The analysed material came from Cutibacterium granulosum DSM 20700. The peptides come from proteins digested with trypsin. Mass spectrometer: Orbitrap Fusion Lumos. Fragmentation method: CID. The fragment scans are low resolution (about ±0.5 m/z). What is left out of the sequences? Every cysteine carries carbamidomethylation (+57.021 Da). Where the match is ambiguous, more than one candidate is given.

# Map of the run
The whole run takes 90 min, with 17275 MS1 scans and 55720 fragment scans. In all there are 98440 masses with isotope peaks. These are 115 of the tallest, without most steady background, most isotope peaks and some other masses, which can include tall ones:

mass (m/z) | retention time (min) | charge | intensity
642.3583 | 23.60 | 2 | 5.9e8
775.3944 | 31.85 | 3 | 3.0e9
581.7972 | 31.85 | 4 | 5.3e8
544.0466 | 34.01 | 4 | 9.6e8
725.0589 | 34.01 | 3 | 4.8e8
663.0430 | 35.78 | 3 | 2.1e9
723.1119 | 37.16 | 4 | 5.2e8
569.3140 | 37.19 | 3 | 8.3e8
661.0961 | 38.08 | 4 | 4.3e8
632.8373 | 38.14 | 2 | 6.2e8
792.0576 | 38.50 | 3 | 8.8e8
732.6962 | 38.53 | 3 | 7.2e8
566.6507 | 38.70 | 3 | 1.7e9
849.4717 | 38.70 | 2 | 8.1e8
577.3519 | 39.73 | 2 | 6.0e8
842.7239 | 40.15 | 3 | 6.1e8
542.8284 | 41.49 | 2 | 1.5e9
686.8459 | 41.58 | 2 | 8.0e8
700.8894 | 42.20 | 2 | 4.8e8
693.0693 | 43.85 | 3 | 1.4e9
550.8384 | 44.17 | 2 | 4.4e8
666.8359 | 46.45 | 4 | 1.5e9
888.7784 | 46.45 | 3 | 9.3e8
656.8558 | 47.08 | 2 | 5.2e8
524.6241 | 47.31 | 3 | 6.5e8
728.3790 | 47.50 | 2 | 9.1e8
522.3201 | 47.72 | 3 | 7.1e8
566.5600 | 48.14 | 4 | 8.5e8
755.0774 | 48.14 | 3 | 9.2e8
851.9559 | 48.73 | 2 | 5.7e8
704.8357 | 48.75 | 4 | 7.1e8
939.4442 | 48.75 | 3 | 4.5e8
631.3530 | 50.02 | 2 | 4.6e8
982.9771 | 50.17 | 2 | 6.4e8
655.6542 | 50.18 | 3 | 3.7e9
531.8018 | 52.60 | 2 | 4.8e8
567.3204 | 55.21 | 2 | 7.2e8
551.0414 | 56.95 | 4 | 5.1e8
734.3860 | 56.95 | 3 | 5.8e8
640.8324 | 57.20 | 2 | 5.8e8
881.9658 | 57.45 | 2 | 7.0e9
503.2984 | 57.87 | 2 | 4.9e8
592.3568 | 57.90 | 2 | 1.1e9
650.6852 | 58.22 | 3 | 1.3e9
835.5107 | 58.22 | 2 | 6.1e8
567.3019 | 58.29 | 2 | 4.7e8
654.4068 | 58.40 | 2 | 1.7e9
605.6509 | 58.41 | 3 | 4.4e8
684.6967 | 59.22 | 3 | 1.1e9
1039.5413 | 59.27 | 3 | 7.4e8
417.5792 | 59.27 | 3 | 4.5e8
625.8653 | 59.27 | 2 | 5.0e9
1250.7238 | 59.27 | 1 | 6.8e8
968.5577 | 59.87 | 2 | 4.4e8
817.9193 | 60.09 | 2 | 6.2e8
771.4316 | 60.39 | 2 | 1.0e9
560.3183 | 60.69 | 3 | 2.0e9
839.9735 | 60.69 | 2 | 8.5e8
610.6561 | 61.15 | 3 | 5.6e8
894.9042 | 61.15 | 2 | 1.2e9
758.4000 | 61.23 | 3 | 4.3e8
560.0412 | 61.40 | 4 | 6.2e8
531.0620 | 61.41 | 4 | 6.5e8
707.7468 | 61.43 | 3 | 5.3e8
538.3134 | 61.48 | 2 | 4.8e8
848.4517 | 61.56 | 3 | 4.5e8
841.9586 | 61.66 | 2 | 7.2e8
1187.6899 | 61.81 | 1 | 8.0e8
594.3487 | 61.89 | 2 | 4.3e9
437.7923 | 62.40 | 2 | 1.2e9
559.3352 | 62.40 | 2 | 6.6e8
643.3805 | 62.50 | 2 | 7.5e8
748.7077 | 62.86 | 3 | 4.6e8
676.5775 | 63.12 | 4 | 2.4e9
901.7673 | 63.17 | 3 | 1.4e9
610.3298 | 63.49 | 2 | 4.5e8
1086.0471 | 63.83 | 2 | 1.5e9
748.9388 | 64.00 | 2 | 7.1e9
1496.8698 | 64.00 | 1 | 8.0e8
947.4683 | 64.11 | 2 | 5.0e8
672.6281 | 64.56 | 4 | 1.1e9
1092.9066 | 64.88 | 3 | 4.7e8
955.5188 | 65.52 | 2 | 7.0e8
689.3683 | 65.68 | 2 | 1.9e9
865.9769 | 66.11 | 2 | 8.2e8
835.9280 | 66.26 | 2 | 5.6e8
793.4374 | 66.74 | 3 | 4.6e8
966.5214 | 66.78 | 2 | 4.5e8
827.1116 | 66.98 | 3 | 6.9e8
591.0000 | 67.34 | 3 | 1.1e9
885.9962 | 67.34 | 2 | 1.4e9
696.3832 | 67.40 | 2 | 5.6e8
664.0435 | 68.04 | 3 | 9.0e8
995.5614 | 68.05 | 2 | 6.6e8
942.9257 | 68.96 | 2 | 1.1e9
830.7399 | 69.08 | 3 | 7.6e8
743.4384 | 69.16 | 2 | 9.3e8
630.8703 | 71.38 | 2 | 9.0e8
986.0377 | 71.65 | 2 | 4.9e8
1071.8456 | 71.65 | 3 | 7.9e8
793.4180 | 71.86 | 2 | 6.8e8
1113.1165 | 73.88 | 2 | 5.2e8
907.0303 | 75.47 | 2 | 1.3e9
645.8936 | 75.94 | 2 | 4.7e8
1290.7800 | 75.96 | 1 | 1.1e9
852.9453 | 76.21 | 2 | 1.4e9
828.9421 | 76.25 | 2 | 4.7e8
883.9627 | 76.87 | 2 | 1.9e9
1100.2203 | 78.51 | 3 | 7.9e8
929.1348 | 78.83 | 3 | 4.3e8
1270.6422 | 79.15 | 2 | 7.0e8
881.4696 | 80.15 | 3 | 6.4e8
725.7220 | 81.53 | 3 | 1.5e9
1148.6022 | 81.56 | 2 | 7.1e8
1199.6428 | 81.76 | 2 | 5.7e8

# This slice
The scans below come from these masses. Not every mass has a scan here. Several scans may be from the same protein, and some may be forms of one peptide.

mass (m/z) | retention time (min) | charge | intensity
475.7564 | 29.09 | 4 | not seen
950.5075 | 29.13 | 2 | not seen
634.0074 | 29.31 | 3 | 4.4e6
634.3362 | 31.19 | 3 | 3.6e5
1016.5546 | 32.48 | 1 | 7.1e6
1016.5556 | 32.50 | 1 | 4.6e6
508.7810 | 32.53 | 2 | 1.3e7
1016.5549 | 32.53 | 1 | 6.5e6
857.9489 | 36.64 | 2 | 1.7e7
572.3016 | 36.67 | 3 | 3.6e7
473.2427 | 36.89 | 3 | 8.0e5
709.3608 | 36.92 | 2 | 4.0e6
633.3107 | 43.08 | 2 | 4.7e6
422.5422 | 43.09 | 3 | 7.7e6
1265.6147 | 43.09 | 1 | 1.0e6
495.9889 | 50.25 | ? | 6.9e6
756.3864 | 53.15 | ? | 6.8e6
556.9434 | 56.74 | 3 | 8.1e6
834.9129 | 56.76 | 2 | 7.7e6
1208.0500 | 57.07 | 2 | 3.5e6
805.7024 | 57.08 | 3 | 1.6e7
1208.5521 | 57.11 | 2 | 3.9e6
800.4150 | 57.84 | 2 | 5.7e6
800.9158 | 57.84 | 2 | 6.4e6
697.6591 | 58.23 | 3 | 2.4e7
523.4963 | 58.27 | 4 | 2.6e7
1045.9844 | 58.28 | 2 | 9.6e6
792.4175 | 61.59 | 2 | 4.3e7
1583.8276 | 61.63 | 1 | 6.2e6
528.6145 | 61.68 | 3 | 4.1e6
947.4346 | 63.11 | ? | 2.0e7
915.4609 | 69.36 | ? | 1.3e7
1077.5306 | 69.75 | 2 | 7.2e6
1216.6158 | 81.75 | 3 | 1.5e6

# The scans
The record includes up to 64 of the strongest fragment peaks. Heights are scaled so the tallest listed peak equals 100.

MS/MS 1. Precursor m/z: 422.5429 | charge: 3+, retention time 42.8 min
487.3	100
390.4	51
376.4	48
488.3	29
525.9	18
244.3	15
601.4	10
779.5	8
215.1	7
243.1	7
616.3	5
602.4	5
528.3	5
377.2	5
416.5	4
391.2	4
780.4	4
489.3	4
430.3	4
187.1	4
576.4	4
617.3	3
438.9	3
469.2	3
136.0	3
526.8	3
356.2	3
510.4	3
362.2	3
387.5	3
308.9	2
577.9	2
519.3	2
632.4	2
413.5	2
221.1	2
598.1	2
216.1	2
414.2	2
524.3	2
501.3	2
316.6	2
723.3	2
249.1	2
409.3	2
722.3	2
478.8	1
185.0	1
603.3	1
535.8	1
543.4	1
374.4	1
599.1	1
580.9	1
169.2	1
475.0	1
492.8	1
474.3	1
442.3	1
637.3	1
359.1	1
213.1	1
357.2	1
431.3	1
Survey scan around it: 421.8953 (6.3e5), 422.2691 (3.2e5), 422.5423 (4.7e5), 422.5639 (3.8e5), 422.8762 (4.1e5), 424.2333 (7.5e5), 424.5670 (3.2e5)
Marked peaks:
487.3,y4
244.3,y4++
356.2,b3 +AFH
519.3,b4 +Y
616.3,b5 +P
308.9,b5++
779.5,b6 +Y
438.9,b7++ +P
390.4,y3 or b6++
136.0,imm. Y
488.3,y4 isotope
780.4,b6 isotope
Call: AFHYPYPWGK (confident)
Protein: Aminopeptidase N (L860_00670, A0A9X5R3L7)

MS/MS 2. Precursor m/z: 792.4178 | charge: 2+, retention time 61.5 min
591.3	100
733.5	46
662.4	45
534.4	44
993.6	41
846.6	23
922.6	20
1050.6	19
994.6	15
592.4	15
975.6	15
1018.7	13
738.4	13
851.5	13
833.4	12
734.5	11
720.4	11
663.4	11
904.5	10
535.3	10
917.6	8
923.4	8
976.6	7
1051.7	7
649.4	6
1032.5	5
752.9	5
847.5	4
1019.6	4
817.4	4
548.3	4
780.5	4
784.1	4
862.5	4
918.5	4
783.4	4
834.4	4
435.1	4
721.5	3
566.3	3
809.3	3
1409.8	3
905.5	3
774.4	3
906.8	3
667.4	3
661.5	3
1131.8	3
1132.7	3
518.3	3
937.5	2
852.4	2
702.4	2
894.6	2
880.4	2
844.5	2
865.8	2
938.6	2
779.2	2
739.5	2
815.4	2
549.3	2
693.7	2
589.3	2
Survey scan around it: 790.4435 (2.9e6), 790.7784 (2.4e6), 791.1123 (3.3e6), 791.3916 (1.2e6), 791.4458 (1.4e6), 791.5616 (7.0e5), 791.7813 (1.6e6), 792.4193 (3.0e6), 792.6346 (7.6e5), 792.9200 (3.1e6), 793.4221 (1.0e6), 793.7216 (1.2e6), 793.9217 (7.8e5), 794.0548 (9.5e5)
Marked peaks:
534.4,y4
591.3,y5 +G
662.4,y6 +A
733.5,y7 +A
846.6,y8 +I
917.6,y9 +A
1018.7,y10 +T
1131.8,y11 +L
566.3,b5
667.4,b6 +T
738.4,b7 +A
851.5,b8 +I
922.6,b9 +A
993.6,b10 +A
1050.6,b11 +G
1409.8,b14 +PYV
435.1,b4-H2O
548.3,b5-H2O
649.4,b6-H2O
720.4,b7-H2O
833.4,b8-H2O
904.5,b9-H2O
975.6,b10-H2O
1032.5,b11-H2O
535.3,y4 isotope
592.4,y5 isotope
663.4,y6 isotope
721.5,b7-H2O isotope
734.5,y7 isotope
739.5,b7 isotope
834.4,b8-H2O isotope
847.5,y8 isotope
852.4,b8 isotope
905.5,b9-H2O isotope
918.5,y9 isotope
923.4,b9 isotope
976.6,b10-H2O isotope
994.6,b10 isotope
1019.6,y10 isotope
1051.7,b11 isotope
Call: MASYLTAIAAGPYVR (confident)
Protein: Aminopeptidase N (L860_00670, A0A9X5R3L7)

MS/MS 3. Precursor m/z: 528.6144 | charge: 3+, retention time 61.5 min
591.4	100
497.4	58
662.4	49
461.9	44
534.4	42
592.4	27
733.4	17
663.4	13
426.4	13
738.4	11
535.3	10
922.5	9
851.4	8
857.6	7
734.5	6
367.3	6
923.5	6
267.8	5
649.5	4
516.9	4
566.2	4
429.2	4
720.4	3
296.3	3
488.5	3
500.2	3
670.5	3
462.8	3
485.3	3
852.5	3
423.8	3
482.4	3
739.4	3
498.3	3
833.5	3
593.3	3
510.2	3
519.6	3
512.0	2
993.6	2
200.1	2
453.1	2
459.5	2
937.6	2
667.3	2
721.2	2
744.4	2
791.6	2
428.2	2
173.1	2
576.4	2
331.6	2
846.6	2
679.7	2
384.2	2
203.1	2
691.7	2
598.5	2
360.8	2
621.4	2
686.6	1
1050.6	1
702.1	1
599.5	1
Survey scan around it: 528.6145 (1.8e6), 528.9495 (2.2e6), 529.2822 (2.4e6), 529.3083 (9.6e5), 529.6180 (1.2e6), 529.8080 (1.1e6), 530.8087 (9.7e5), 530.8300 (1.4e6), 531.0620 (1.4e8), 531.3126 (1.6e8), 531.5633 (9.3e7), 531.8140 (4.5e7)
Same neutral mass as scan 2, at another charge and at about the same time. The peaks in common include that scan's b9, b10, b11, y4, y5, y6, y7 and y8.
Marked peaks:
534.4,y4
267.8,y4++
591.4,y5 +G
296.3,y5++
662.4,y6 +A
733.4,y7 +A
367.3,y7++
846.6,y8 +I
423.8,y8++
459.5,y9++ +A
667.3,b6
738.4,b7 +A
851.4,b8 +I
426.4,b8++
922.5,b9 +A
461.9,b9++
993.6,b10 +A
497.4,b10++
1050.6,b11 +G
720.4,b7-H2O
833.5,b8-H2O
516.9,b11-H2O++
535.3,y4 isotope
592.4,y5 isotope
663.4,y6 isotope
734.5,y7 isotope
739.4,b7 isotope
852.5,b8 isotope
923.5,b9 isotope
Call: MASYLTAIAAGPYVR (confident)
Protein: Aminopeptidase N (L860_00670, A0A9X5R3L7)

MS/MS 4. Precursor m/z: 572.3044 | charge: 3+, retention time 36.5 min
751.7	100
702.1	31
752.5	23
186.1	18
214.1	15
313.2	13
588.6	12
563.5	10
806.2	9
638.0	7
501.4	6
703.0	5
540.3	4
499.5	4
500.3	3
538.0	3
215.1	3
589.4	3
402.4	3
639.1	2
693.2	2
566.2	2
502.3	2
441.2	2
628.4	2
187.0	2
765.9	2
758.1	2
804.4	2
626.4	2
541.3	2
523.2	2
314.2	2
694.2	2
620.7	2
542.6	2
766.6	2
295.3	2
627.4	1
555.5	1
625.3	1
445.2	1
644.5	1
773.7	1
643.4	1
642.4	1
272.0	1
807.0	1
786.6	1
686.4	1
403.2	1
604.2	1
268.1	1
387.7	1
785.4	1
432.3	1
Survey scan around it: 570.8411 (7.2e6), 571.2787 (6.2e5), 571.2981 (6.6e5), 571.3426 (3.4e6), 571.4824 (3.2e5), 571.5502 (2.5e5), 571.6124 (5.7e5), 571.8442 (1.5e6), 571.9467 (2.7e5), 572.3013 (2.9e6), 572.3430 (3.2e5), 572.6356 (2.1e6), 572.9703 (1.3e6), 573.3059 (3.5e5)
Marked peaks:
402.4,y7++
538.0,y10++ +ASL
588.6,y11++ +T
638.0,y12++ +V
702.1,y13++ +Q
751.7,y14++ +V
501.4,y14+++
214.1,b2 +NV
313.2,b3 +V
540.3,b5 +QV
186.1,a2
541.3,b5 isotope
Call: NVVQVTASLPYSHSGR (confident)
Protein: Aminopeptidase N (L860_00670, A0A9X5R3L7)

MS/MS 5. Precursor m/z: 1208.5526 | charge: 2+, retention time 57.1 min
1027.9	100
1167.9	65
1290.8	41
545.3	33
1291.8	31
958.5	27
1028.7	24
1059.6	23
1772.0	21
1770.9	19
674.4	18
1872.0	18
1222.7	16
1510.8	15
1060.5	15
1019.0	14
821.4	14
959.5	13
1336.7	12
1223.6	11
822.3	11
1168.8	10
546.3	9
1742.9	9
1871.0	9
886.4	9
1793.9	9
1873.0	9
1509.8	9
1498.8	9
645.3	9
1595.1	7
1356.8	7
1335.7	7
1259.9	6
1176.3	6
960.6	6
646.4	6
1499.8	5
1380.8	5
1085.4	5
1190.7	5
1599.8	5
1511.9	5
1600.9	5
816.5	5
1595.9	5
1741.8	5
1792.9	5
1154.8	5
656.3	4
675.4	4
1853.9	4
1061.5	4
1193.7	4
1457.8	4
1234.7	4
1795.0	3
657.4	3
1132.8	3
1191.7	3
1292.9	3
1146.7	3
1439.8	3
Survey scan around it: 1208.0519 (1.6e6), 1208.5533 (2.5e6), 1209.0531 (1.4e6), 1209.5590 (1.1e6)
Marked peaks:
545.3,y5
674.4,y6 +E
821.4,y7 +F
958.5,y8 +H
1059.6,y9 +T
1222.7,y10 +Y
1335.7,y11 +L
1498.8,y12 +Y
1599.8,y13 +T
1770.9,y15 +GN
886.4,y15++
1027.9,y18++ +PAD
645.3,b6
816.5,b8 +GN
1193.7,b11 +TYL
1356.8,b12 +Y
1457.8,b13 +T
1741.8,b15 +HF
1871.0,b16 +E
656.3,y6-H2O
1439.8,b13-H2O
1853.9,b16-NH3
546.3,y5 isotope
675.4,y6 isotope
959.5,y8 isotope
1060.5,y9 isotope
1223.6,y10 isotope
1499.8,y12 isotope
1600.9,y13 isotope
1772.0,y15 isotope
Call: FVDPADGNTYLYTHFEPADSR via the M+1 peak (confident)
Protein: Aminopeptidase N (L860_00670, A0A9X5R3L7)

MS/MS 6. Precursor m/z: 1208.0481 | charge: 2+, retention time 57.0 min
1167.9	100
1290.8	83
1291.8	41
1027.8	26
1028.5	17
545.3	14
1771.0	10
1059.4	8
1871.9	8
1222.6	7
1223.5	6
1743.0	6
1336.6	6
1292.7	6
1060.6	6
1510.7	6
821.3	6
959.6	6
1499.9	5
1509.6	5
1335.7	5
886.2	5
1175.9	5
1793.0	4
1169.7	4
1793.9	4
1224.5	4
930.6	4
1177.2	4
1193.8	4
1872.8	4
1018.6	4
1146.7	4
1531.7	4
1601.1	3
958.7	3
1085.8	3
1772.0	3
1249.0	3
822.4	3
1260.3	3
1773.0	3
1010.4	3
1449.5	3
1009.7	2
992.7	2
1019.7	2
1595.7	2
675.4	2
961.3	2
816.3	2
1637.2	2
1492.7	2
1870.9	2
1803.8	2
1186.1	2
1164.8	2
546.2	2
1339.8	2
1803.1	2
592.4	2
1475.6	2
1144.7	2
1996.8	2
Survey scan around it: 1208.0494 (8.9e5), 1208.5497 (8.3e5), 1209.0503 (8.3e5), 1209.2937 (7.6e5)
Marked peaks:
545.3,y5
821.3,y7 +FE
1059.4,y9 +TH
1222.6,y10 +Y
1335.7,y11 +L
1771.0,y15
1027.8,y18++ +PAD
816.3,b8
1870.9,b16
546.2,y5 isotope
822.4,y7 isotope
1060.6,y9 isotope
1223.5,y10 isotope
1772.0,y15 isotope
Call: FVDPADGNTYLYTHFEPADSR (confident)
Protein: Aminopeptidase N (L860_00670, A0A9X5R3L7)

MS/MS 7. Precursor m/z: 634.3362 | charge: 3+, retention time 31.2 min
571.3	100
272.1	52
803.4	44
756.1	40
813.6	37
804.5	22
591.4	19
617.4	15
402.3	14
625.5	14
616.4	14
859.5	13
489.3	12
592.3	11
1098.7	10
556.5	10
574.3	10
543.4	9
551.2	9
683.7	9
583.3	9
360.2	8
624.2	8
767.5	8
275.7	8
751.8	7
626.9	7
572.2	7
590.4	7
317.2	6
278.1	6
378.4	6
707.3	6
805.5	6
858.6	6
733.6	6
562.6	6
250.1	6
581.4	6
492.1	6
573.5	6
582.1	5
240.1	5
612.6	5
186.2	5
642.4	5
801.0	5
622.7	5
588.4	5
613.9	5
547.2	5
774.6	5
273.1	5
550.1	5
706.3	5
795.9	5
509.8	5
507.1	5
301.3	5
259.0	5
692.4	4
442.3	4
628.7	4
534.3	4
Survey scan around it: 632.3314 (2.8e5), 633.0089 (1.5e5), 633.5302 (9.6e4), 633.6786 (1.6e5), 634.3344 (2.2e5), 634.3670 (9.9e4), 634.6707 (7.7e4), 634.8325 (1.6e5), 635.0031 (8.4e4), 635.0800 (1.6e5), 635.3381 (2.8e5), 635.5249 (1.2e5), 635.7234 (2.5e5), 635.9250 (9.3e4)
Marked peaks:
543.4,y5
272.1,y5++
706.3,y6 +Y
803.4,y7 +P
402.3,y7++
588.4,y11++
801.0,y15++
858.6,y16++ +N[Deamidated]
186.2,b2 +GK
1098.7,b11
550.1,b11++
804.5,y7 isotope
Call: GKN[Deamidated]VVQVTASLPYSHSGR (leaning); or GKNVVQ[Deamidated]VTASLPYSHSGR (doubtful)
Protein: Aminopeptidase N (L860_00670, A0A9X5R3L7)

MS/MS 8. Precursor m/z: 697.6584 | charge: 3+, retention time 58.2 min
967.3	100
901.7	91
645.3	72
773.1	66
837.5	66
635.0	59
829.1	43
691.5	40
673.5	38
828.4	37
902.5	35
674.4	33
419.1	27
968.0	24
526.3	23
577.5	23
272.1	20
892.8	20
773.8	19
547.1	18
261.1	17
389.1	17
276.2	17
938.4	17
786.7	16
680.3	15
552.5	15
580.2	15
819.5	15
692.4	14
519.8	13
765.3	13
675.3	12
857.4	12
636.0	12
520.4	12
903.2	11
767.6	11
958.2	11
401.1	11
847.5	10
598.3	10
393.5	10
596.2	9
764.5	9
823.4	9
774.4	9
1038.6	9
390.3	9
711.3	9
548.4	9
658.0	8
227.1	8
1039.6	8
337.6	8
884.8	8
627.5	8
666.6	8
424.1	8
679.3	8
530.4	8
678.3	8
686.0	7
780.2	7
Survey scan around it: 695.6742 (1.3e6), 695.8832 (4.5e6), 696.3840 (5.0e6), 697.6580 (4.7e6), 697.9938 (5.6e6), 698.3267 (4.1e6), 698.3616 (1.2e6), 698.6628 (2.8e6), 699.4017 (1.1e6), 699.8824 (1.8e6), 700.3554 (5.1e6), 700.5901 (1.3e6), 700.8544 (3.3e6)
Marked peaks:
276.2,y2 +TR
389.1,y3 +I
526.3,y4 +H
673.5,y5 +F
786.7,y6 +I
1038.6,y8 +HD
519.8,y8++
577.5,y9++ +D
635.0,y10++ +D
691.5,y11++ +L
773.1,y12++ +Y
967.3,y15++ +MEQ
645.3,y15+++
419.1,b4
547.1,b5 +Q
823.4,b7 +YL
938.4,b8 +D
272.1,b3-H2O
401.1,b4-H2O
530.4,b5-NH3
901.7,y14++ or y7
Call: ASMEQYLDDHDIFHITR (confident)
Protein: Aminopeptidase N (L860_00670, A0A9X5R3L7)

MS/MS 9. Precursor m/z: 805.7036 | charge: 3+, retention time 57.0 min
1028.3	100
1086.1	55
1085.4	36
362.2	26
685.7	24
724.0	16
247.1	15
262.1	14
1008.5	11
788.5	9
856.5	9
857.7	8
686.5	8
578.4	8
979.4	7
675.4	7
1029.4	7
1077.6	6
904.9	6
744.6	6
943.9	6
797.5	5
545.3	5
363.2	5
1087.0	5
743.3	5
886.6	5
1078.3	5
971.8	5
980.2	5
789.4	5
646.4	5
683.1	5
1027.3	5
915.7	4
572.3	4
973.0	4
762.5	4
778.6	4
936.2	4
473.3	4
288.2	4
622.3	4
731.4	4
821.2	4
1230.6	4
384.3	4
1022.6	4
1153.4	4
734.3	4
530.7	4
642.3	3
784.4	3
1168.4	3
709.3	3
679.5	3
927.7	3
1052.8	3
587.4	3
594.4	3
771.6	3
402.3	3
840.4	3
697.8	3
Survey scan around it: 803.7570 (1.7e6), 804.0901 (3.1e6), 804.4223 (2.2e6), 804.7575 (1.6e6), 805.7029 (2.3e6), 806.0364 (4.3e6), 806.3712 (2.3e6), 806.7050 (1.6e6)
Marked peaks:
262.1,y2 +SR
545.3,y5 +PAD
685.7,y18+++
1085.4,y19++ +D
724.0,y19+++
247.1,b2 +FV
362.2,b3 +D
1077.6,b19++
788.5,a8 or b14-H2O++
363.2,b3 isotope
Call: FVDPADGNTYLYTHFEPADSR (fairly confident)
Protein: Aminopeptidase N (L860_00670, A0A9X5R3L7)

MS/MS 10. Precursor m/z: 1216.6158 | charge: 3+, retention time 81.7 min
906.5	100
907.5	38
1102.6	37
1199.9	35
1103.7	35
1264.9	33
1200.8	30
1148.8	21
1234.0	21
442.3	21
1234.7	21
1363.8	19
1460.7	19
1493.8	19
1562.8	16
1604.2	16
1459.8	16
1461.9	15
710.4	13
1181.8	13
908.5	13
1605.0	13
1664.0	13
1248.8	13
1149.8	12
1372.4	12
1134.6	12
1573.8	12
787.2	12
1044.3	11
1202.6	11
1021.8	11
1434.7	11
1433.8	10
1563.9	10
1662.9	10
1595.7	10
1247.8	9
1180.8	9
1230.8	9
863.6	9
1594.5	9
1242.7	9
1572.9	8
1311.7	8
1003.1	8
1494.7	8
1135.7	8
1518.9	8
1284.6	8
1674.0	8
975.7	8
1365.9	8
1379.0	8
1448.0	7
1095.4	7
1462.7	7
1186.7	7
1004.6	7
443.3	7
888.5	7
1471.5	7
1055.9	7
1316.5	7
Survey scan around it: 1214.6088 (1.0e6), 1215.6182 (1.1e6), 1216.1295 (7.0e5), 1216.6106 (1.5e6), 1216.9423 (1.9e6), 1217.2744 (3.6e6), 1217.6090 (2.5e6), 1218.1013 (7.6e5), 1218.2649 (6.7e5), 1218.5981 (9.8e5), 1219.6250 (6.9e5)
Marked peaks:
710.4,y6
1102.6,y10
1459.8,y13 +NDQ
1572.9,y14 +I
787.2,y14++
1134.6,b10
1247.8,b11 +L
1433.8,b13 +DA
1562.8,b14 +E
1095.4,b20++
1248.8,y23-H2O++
1004.6,b9-NH3
1264.9,b23-H2O++
906.5,y8 or b8
1230.8,y11 or b11-NH3
1135.7,b10 isotope
1434.7,b13 isotope
1563.9,b14 isotope
Call: SQVTETFLDLLDAEVESVVINDQPVPVEYDGAR (fairly confident)
Protein: Aminopeptidase N (L860_00670, A0A9X5R3L7)

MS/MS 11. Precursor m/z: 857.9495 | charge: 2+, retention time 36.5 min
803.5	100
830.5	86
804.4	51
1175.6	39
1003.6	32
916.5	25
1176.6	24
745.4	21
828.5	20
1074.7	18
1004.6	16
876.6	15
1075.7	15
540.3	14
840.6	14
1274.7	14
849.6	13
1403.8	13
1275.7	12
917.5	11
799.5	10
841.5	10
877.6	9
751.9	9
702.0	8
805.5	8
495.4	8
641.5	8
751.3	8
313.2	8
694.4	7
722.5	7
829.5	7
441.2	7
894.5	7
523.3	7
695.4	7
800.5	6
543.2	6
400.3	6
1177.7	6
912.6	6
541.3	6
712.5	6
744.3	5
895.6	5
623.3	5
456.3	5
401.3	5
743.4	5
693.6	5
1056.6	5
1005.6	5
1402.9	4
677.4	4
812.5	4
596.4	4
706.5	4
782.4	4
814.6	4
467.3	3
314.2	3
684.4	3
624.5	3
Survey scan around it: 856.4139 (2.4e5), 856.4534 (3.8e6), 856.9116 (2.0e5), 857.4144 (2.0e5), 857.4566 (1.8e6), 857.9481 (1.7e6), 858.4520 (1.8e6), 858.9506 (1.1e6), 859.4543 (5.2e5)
Same neutral mass as scan 4, in a different charge state and at about the same time. Shared peaks include that scan's b3, b5 and y13++.
Marked peaks:
456.3,y4
543.2,y5 +S
706.5,y6 +Y
803.5,y7 +P
916.5,y8 +L
1003.6,y9 +S
1074.7,y10 +A
1175.6,y11 +T
1274.7,y12 +V
1402.9,y13 +Q
702.0,y13++
313.2,b3 +NVV
441.2,b4 +Q
540.3,b5 +V
641.5,b6 +T
712.5,b7 +A
799.5,b8 +S
912.6,b9 +L
1056.6,y10-H2O
523.3,b5-NH3
623.3,b6-H2O
694.4,b7-H2O
782.4,b8-NH3
894.5,b9-H2O
684.4,a7
541.3,b5 isotope
800.5,b8 isotope
804.4,y7 isotope
917.5,y8 isotope
1004.6,y9 isotope
1075.7,y10 isotope
1176.6,y11 isotope
1275.7,y12 isotope
Call: NVVQVTASLPYSHSGR (confident)
Protein: Aminopeptidase N (L860_00670, A0A9X5R3L7)

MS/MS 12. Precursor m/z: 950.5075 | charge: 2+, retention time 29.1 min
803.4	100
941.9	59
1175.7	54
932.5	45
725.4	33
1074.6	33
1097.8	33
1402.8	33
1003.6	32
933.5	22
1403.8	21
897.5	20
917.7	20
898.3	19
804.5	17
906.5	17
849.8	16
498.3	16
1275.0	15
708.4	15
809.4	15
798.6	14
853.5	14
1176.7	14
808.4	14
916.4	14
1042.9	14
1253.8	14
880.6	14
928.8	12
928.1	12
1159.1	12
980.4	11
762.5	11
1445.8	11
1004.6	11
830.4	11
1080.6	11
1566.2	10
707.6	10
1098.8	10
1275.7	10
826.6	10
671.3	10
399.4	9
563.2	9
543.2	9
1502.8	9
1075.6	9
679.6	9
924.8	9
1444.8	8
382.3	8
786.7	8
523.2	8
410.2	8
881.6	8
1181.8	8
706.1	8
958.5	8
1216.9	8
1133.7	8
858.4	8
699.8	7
Relative to scan 4, the neutral mass is about 185.11 Da heavier. Shifted by that mass: scan 4's b2 to 399.4 (b4 here), b3 to 498.3 (b5 here), b5 to 725.4 (b7 here).
Marked peaks:
543.2,y5
706.1,y6 +Y
803.4,y7 +P
916.4,y8 +L
1003.6,y9 +S
1074.6,y10 +A
1175.7,y11 +T
1402.8,y13 +QV
858.4,y16++ +NVV
399.4,b4
498.3,b5 +V
725.4,b7 +QV
826.6,b8 +T
897.5,b9 +A
1097.8,b11 +SL
679.6,b13++ +PY
1444.8,b14 +S
382.3,b4-NH3
707.6,b7-H2O
708.4,b7-NH3
808.4,b8-H2O
809.4,b8-NH3
880.6,b9-NH3
1080.6,b11-NH3
798.6,a8
941.9,precursor-H2O++
804.5,y7 isotope
881.6,b9-NH3 isotope
1004.6,y9 isotope
1075.6,y10 isotope
1098.8,b11 isotope
1403.8,y13 isotope
Call: GKNVVQVTASLPYSHSGR (confident)
Protein: Aminopeptidase N (L860_00670, A0A9X5R3L7)

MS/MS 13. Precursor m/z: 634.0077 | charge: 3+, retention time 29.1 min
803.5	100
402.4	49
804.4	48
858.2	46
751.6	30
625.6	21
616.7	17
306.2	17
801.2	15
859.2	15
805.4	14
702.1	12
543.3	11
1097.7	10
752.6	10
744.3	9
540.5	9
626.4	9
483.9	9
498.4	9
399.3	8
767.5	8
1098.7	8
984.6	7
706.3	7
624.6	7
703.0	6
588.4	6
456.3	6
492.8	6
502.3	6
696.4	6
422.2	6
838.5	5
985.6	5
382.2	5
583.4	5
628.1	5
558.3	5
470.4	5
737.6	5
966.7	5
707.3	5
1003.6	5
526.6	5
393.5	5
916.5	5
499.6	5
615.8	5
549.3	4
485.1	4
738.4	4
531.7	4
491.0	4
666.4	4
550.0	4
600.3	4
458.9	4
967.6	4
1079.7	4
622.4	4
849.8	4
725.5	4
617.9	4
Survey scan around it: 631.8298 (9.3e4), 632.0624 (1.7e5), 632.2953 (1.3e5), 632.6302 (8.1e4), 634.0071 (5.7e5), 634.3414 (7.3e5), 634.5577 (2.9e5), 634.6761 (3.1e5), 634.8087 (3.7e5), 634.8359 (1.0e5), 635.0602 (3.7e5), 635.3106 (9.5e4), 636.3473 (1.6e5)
Same neutral mass as scan 12, in a different charge state and at about the same time. The peaks in common include scan 12's b7, b11, y5, y6, y7, y8, y9 and y16++.
Marked peaks:
456.3,y4
543.3,y5 +S
706.3,y6 +Y
803.5,y7 +P
402.4,y7++
916.5,y8 +L
1003.6,y9 +S
502.3,y9++
588.4,y11++ +TA
702.1,y13++ +QV
751.6,y14++ +V
801.2,y15++ +V
858.2,y16++ +N
399.3,b4
498.4,b5 +V
725.5,b7 +QV
984.6,b10 +TAS
492.8,b10++
1097.7,b11 +L
382.2,b4-NH3
483.9,b10-H2O++
1079.7,b11-H2O
540.5,b11-H2O++
470.4,a5
804.4,y7 isotope
985.6,b10 isotope
1098.7,b11 isotope
Call: GKNVVQVTASLPYSHSGR (confident)
Protein: Aminopeptidase N (L860_00670, A0A9X5R3L7)

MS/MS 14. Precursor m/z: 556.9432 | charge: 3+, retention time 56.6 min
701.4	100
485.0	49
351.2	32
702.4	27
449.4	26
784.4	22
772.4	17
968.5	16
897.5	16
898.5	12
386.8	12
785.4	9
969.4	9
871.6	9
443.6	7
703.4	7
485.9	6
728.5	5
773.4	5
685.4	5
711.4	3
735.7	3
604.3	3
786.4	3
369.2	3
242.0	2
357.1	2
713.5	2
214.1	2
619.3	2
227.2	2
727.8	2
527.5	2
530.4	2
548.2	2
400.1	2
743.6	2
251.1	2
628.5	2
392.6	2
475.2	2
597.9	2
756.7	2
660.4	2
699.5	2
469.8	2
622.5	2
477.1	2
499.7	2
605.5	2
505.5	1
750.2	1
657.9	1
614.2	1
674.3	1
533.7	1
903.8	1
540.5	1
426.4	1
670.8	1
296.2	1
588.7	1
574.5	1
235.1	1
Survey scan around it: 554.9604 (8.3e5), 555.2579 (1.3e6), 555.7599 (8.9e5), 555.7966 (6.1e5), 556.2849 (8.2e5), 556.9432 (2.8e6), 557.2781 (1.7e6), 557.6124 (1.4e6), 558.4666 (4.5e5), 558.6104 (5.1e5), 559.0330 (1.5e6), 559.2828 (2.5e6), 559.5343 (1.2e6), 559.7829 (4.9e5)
Marked peaks:
604.3,y4
701.4,y5 +P
351.2,y5++
772.4,y6 +A
386.8,y6++
443.6,y7++ +I
685.4,b6
784.4,b7 +V
897.5,b8 +I
449.4,b8++
968.5,b9 +A
485.0,b9++
605.5,y4 isotope
702.4,y5 isotope
773.4,y6 isotope
785.4,b7 isotope
969.4,b9 isotope
Call: AHFDVDVIAPENWR (fairly confident)
Protein: Aminopeptidase N (L860_00670, A0A9X5R3L7)

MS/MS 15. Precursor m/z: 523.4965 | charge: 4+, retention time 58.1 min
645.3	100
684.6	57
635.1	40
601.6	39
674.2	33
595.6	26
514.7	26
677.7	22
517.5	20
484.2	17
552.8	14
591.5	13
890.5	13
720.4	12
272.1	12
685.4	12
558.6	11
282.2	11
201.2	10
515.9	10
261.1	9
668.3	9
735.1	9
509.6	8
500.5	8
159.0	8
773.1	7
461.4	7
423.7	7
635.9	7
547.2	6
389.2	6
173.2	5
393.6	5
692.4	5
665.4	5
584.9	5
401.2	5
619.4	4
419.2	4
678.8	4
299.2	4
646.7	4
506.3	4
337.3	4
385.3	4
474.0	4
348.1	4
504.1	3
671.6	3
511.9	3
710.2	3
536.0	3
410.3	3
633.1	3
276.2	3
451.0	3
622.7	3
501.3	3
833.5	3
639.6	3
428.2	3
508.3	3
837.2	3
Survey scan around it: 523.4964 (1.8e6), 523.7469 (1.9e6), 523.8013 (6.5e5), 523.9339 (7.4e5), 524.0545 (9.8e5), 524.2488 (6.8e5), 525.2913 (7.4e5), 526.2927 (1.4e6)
Same neutral mass as scan 8, at another charge and at about the same time. Shared peaks include scan 8's b4, b5, y2, y3, y10++, y12++ and y15+++.
Marked peaks:
276.2,y2 +TR
389.2,y3 +I
635.1,y10++
773.1,y12++ +YL
558.6,y13+++ +Q
601.6,y14+++ +E
645.3,y15+++ +M
674.2,y16+++ +S
159.0,b2 +AS
419.2,b4 +ME
547.2,b5 +Q
710.2,b6 +Y
508.3,y4-H2O
272.1,b3-H2O
401.2,b4-H2O
692.4,b6-H2O
595.6,b10++ or y14-H2O+++
Call: ASMEQYLDDHDIFHITR (confident)
Protein: Aminopeptidase N (L860_00670, A0A9X5R3L7)

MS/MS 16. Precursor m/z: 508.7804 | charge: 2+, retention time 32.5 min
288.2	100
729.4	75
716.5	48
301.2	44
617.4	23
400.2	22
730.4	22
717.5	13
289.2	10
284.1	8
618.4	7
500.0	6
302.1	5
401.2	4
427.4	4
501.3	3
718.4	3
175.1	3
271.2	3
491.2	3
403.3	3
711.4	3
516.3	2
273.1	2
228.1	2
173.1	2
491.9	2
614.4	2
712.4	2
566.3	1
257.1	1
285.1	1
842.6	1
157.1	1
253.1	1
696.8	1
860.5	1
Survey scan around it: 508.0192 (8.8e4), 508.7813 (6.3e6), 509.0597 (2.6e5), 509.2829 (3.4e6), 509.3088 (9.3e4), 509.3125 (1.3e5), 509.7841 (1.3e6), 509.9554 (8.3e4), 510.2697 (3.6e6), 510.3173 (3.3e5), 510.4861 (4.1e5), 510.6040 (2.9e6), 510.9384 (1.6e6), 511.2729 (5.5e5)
Marked peaks:
175.1,y1 +R
288.2,y2 +I
403.3,y3 +D
516.3,y4 +L
617.4,y5 +T
716.5,y6 +V
427.4,y7++ +H
301.2,b2 +YH
400.2,b3 +V
501.3,b4 +T
614.4,b5 +L
729.4,b6 +D
271.2,y2-NH3
711.4,b6-H2O
273.1,a2
500.0,precursor-H2O++
401.2,b3 isotope
618.4,y5 isotope
717.5,y6 isotope
730.4,b6 isotope
Call: YHVTLDIR (confident)
Protein: Aminopeptidase N (L860_00670, A0A9X5R3L7)

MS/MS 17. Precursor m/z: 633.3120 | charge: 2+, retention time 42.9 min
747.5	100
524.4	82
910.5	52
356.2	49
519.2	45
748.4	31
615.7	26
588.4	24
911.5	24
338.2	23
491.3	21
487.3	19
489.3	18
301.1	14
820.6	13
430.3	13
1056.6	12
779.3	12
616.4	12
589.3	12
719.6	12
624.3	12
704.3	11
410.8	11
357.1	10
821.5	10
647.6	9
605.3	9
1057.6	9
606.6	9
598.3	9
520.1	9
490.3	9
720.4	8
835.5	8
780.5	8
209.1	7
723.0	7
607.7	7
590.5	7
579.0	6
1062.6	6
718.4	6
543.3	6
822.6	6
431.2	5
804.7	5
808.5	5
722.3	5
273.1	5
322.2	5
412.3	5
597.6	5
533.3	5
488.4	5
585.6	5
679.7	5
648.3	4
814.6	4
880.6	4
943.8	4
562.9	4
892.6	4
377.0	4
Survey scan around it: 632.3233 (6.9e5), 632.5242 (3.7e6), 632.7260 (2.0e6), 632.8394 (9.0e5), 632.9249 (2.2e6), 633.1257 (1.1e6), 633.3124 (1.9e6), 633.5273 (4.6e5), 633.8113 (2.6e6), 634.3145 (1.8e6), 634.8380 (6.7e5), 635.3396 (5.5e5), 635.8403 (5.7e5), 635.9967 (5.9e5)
The same neutral mass as scan 1, in a different charge state and at about the same time. Recurring here: scan 1's b3, b4, b5, b6 and y4.
Marked peaks:
487.3,y4
747.5,y6 +PY
910.5,y7 +Y
524.4,y8++ +H
356.2,b3 +AFH
519.2,b4 +Y
616.4,b5 +P
779.3,b6 +Y
1062.6,b8 +PW
338.2,b3-H2O
598.3,b5-H2O
491.3,a4
624.3,precursor-H2O++
357.1,b3 isotope
488.4,y4 isotope
520.1,b4 isotope
748.4,y6 isotope
780.5,b6 isotope
911.5,y7 isotope
Call: AFHYPYPWGK (confident)
Protein: Aminopeptidase N (L860_00670, A0A9X5R3L7)

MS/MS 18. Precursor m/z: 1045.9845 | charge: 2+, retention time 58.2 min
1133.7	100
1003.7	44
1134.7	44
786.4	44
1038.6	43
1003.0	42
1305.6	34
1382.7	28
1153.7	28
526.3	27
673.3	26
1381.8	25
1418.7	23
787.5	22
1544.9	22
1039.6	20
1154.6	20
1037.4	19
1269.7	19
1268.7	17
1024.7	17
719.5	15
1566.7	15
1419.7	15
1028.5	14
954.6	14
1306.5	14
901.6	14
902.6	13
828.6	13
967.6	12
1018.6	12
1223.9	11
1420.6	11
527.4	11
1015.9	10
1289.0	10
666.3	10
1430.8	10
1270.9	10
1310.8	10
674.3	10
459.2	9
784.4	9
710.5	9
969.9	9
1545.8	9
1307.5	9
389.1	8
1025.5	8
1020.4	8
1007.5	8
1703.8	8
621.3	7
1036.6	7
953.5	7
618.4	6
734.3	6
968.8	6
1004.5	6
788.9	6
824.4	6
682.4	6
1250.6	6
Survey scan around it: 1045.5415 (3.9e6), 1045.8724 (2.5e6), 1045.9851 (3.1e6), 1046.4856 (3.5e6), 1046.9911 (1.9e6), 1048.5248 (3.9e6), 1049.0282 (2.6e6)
Same neutral mass as scan 8, in a different charge state and at about the same time. The peaks in common include scan 8's y4, y5, y6 and y8.
Marked peaks:
526.3,y4
673.3,y5 +F
786.4,y6 +I
901.6,y7 +D
1038.6,y8 +H
1153.7,y9 +D
1268.7,y10 +D
1381.8,y11 +L
1544.9,y12 +Y
710.5,b6
1305.6,b11
1418.7,b12 +I
1250.6,y10-H2O
1036.6,b9-NH3
682.4,a6
1037.4,precursor-H2O++
527.4,y4 isotope
674.3,y5 isotope
787.5,y6 isotope
1039.6,y8 isotope
1154.6,y9 isotope
1306.5,b11 isotope
1419.7,b12 isotope
1545.8,y12 isotope
Call: ASMEQYLDDHDIFHITR (confident)
Protein: Aminopeptidase N (L860_00670, A0A9X5R3L7)

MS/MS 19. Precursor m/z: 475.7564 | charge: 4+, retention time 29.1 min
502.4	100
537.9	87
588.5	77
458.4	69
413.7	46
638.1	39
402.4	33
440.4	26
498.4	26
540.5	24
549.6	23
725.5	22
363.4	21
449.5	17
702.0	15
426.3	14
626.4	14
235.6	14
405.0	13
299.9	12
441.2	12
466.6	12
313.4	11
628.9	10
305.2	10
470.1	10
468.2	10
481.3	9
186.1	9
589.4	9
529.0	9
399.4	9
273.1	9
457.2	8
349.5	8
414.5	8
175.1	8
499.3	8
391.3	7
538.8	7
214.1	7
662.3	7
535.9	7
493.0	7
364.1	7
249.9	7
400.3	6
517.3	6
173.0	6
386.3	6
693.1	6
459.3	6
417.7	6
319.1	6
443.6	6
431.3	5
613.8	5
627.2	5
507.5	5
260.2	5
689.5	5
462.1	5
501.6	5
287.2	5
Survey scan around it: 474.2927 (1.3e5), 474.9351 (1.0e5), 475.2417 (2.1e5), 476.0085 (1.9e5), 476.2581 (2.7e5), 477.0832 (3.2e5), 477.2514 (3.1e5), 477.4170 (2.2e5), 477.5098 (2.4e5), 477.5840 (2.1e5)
The same neutral mass as scan 12, in a different charge state and at about the same time. Shared peaks include that scan's b4, b5 and b7.
Marked peaks:
175.1,y1 +R
319.1,y3 +SG
402.4,y7++
502.4,y9++ +SL
537.9,y10++ +A
588.5,y11++ +T
638.1,y12++ +V
702.0,y13++ +Q
186.1,b2 +GK
399.4,b4 +NV
498.4,b5 +V
626.4,b6 +Q
725.5,b7 +V
363.4,b7++
413.7,b8++ +T
449.5,b9++ +A
493.0,b10++ +S
549.6,b11++ +L
214.1,y2-H2O
481.3,b5-NH3
440.4,b9-H2O++
540.5,b11-H2O++
499.3,b5 isotope
627.2,b6 isotope
Call: GKNVVQVTASLPYSHSGR (confident)
Protein: Aminopeptidase N (L860_00670, A0A9X5R3L7)

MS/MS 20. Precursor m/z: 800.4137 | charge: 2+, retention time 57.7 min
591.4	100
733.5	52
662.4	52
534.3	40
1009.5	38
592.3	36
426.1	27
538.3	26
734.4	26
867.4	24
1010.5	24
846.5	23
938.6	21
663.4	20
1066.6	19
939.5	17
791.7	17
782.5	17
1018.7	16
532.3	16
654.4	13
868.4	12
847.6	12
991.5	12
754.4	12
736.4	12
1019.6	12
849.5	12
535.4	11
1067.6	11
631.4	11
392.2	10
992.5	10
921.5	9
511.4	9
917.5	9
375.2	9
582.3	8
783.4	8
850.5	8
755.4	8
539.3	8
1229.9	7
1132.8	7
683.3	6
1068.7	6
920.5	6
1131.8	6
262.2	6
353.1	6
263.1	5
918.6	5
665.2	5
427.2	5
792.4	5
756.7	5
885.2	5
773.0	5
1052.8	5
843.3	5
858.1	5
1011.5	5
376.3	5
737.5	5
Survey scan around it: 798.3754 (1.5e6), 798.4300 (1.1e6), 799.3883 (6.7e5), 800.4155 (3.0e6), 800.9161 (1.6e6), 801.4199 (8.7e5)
Marked peaks:
534.3,y4
591.4,y5 +G
662.4,y6 +A
733.5,y7 +A
846.5,y8 +I
917.5,y9 +A
1018.7,y10 +T
1131.8,y11 +L
582.3,b5
683.3,b6 +T
754.4,b7 +A
867.4,b8 +I
938.6,b9 +A
1009.5,b10 +A
1066.6,b11 +G
665.2,b6-H2O
736.4,b7-H2O
849.5,b8-H2O
920.5,b9-H2O
991.5,b10-H2O
791.7,precursor-H2O++
535.4,y4 isotope
592.3,y5 isotope
663.4,y6 isotope
734.4,y7 isotope
737.5,b7-H2O isotope
847.6,y8 isotope
868.4,b8 isotope
918.6,y9 isotope
1010.5,b10 isotope
1019.6,y10 isotope
1067.6,b11 isotope
Call: MSSYLTAIAAGPYVR (fairly confident)

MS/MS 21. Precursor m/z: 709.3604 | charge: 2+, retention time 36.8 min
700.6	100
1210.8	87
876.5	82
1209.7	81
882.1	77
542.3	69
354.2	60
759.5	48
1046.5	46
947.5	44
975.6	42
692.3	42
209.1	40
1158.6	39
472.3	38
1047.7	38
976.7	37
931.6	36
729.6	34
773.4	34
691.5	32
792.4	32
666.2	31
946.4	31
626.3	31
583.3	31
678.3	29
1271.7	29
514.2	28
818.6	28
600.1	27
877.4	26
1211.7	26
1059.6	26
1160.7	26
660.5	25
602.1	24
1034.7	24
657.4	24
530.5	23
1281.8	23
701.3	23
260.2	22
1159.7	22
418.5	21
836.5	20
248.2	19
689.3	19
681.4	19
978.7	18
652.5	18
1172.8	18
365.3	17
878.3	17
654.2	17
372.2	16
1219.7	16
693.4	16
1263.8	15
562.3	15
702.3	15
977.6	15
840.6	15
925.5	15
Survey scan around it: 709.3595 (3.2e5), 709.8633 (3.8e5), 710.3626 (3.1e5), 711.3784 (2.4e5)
Marked peaks:
260.2,y2 +LK
472.3,y4 +PD
729.6,y6 +EQ
365.3,y6++
876.5,y7 +F
975.6,y8 +V
1046.5,y9 +A
1209.7,y10 +Y
209.1,b2 +HA
372.2,b3 +Y
542.3,b5 +AV
689.3,b6 +F
946.4,b8 +EQ
1158.6,b10 +PD
1271.7,b11 +L
354.2,b3-H2O
700.6,precursor-H2O++
877.4,y7 isotope
1047.7,y9 isotope
1159.7,b10 isotope
Call: HAYAVFEQPDLK (confident)
Protein: Aminopeptidase N (L860_00670, A0A9X5R3L7)

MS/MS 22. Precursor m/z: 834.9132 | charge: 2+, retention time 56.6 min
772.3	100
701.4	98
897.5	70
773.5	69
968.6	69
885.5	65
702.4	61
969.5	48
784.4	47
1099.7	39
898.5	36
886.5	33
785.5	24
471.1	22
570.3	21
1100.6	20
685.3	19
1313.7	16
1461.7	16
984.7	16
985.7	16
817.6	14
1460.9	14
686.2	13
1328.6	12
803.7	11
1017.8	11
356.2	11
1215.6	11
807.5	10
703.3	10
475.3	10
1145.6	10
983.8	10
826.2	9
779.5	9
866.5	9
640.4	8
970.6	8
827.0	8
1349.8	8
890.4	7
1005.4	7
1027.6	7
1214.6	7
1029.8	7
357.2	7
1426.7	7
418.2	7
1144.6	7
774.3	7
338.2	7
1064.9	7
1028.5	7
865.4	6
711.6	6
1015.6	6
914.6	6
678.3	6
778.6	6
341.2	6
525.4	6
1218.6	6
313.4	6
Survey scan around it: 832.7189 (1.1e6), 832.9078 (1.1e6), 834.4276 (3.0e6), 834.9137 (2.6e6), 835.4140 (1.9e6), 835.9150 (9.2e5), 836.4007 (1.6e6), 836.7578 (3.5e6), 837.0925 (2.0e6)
Same neutral mass as scan 14, at another charge and at about the same time. Recurring here: that scan's b6, b7, b8, b9, y5 and y6.
Marked peaks:
475.3,y3 +NWR
701.4,y5 +PE
772.3,y6 +A
885.5,y7 +I
984.7,y8 +V
1099.7,y9 +D
1313.7,y11 +DV
1460.9,y12 +F
356.2,b3 +AHF
471.1,b4 +D
570.3,b5 +V
685.3,b6 +D
784.4,b7 +V
897.5,b8 +I
968.6,b9 +A
338.2,b3-H2O
826.2,precursor-H2O++
785.5,b7 isotope
886.5,y7 isotope
898.5,b8 isotope
969.5,b9 isotope
1100.6,y9 isotope
1461.7,y12 isotope
Call: AHFDVDVIAPENWR (confident)
Protein: Aminopeptidase N (L860_00670, A0A9X5R3L7)

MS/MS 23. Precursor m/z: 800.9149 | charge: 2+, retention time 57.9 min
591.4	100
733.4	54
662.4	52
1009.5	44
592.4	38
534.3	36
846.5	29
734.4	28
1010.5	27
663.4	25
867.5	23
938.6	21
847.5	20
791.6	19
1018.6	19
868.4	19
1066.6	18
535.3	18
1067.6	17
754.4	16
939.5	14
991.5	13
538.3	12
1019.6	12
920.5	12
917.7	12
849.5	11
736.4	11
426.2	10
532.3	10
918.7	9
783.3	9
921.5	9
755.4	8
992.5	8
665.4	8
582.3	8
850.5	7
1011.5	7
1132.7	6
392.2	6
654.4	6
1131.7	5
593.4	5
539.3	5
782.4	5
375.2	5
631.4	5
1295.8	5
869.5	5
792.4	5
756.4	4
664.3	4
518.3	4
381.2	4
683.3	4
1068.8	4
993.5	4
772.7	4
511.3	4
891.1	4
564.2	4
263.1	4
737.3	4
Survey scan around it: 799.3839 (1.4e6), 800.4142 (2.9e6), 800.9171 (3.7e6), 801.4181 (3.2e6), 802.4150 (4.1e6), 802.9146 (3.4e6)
Marked peaks:
534.3,y4
591.4,y5 +G
662.4,y6 +A
733.4,y7 +A
846.5,y8 +I
917.7,y9 +A
1018.6,y10 +T
1131.7,y11 +L
582.3,b5
683.3,b6 +T
754.4,b7 +A
867.5,b8 +I
938.6,b9 +A
1009.5,b10 +A
1066.6,b11 +G
564.2,b5-H2O
665.4,b6-H2O
736.4,b7-H2O
849.5,b8-H2O
920.5,b9-H2O
991.5,b10-H2O
791.6,precursor-H2O++
592.4,y5 isotope
663.4,y6 isotope
734.4,y7 isotope
737.3,b7-H2O isotope
755.4,b7 isotope
847.5,y8 isotope
921.5,b9-H2O isotope
939.5,b9 isotope
992.5,b10-H2O isotope
1010.5,b10 isotope
1019.6,y10 isotope
Call: MSSYLTAIAAGPYVR via the M+1 peak (tentative); or M[Oxidation]ASYLTAIAAGPYVR via the M+1 peak (doubtful)

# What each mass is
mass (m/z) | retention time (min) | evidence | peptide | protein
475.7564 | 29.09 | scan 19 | GKNVVQVTASLPYSHSGR | Aminopeptidase N (A0A9X5R3L7)
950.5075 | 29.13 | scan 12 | GKNVVQVTASLPYSHSGR | Aminopeptidase N (A0A9X5R3L7)
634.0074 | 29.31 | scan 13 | GKNVVQVTASLPYSHSGR | Aminopeptidase N (A0A9X5R3L7)
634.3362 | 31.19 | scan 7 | GKN[Deamidated]VVQVTASLPYSHSGR (site uncertain) | Aminopeptidase N (A0A9X5R3L7)
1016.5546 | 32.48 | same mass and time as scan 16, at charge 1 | YHVTLDIR | Aminopeptidase N (A0A9X5R3L7)
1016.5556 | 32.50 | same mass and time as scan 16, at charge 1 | YHVTLDIR | Aminopeptidase N (A0A9X5R3L7)
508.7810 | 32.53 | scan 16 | YHVTLDIR | Aminopeptidase N (A0A9X5R3L7)
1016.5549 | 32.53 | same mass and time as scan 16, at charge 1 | YHVTLDIR | Aminopeptidase N (A0A9X5R3L7)
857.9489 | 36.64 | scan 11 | NVVQVTASLPYSHSGR | Aminopeptidase N (A0A9X5R3L7)
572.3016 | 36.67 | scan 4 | NVVQVTASLPYSHSGR | Aminopeptidase N (A0A9X5R3L7)
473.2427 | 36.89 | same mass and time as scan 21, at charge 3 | HAYAVFEQPDLK | Aminopeptidase N (A0A9X5R3L7)
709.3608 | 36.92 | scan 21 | HAYAVFEQPDLK | Aminopeptidase N (A0A9X5R3L7)
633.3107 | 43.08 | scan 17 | AFHYPYPWGK | Aminopeptidase N (A0A9X5R3L7)
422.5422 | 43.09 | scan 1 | AFHYPYPWGK | Aminopeptidase N (A0A9X5R3L7)
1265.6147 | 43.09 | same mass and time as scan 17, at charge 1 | AFHYPYPWGK | Aminopeptidase N (A0A9X5R3L7)
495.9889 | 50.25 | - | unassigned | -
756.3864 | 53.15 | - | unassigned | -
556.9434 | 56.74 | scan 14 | AHFDVDVIAPENWR | Aminopeptidase N (A0A9X5R3L7)
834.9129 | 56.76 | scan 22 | AHFDVDVIAPENWR | Aminopeptidase N (A0A9X5R3L7)
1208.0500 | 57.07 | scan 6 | FVDPADGNTYLYTHFEPADSR | Aminopeptidase N (A0A9X5R3L7)
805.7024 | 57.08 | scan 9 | FVDPADGNTYLYTHFEPADSR | Aminopeptidase N (A0A9X5R3L7)
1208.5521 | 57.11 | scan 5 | FVDPADGNTYLYTHFEPADSR via the M+1 peak | Aminopeptidase N (A0A9X5R3L7)
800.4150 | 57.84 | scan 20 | MSSYLTAIAAGPYVR | -
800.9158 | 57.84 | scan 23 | MSSYLTAIAAGPYVR via the M+1 peak (uncertain) | -
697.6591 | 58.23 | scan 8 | ASMEQYLDDHDIFHITR | Aminopeptidase N (A0A9X5R3L7)
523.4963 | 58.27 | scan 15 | ASMEQYLDDHDIFHITR | Aminopeptidase N (A0A9X5R3L7)
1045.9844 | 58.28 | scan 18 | ASMEQYLDDHDIFHITR | Aminopeptidase N (A0A9X5R3L7)
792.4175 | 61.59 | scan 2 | MASYLTAIAAGPYVR | Aminopeptidase N (A0A9X5R3L7)
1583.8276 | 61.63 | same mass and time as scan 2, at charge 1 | MASYLTAIAAGPYVR | Aminopeptidase N (A0A9X5R3L7)
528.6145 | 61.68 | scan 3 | MASYLTAIAAGPYVR | Aminopeptidase N (A0A9X5R3L7)
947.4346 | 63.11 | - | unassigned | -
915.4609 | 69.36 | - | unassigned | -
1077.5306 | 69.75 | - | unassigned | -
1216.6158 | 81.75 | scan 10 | SQVTETFLDLLDAEVESVVINDQPVPVEYDGAR | Aminopeptidase N (A0A9X5R3L7)

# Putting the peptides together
- Scans 1, 2, 3, 4, 5, 6, 7, 8, 9, 10, 11, 12, 13, 14, 15, 16, 17, 18, 19, 21 and 22: 10 peptides of Aminopeptidase N (L860_00670, A0A9X5R3L7). These scans cover residues 23-30, 50-82, 91-108, 113-159, 187-201, 223-239 and 248-257 of its 854 residues.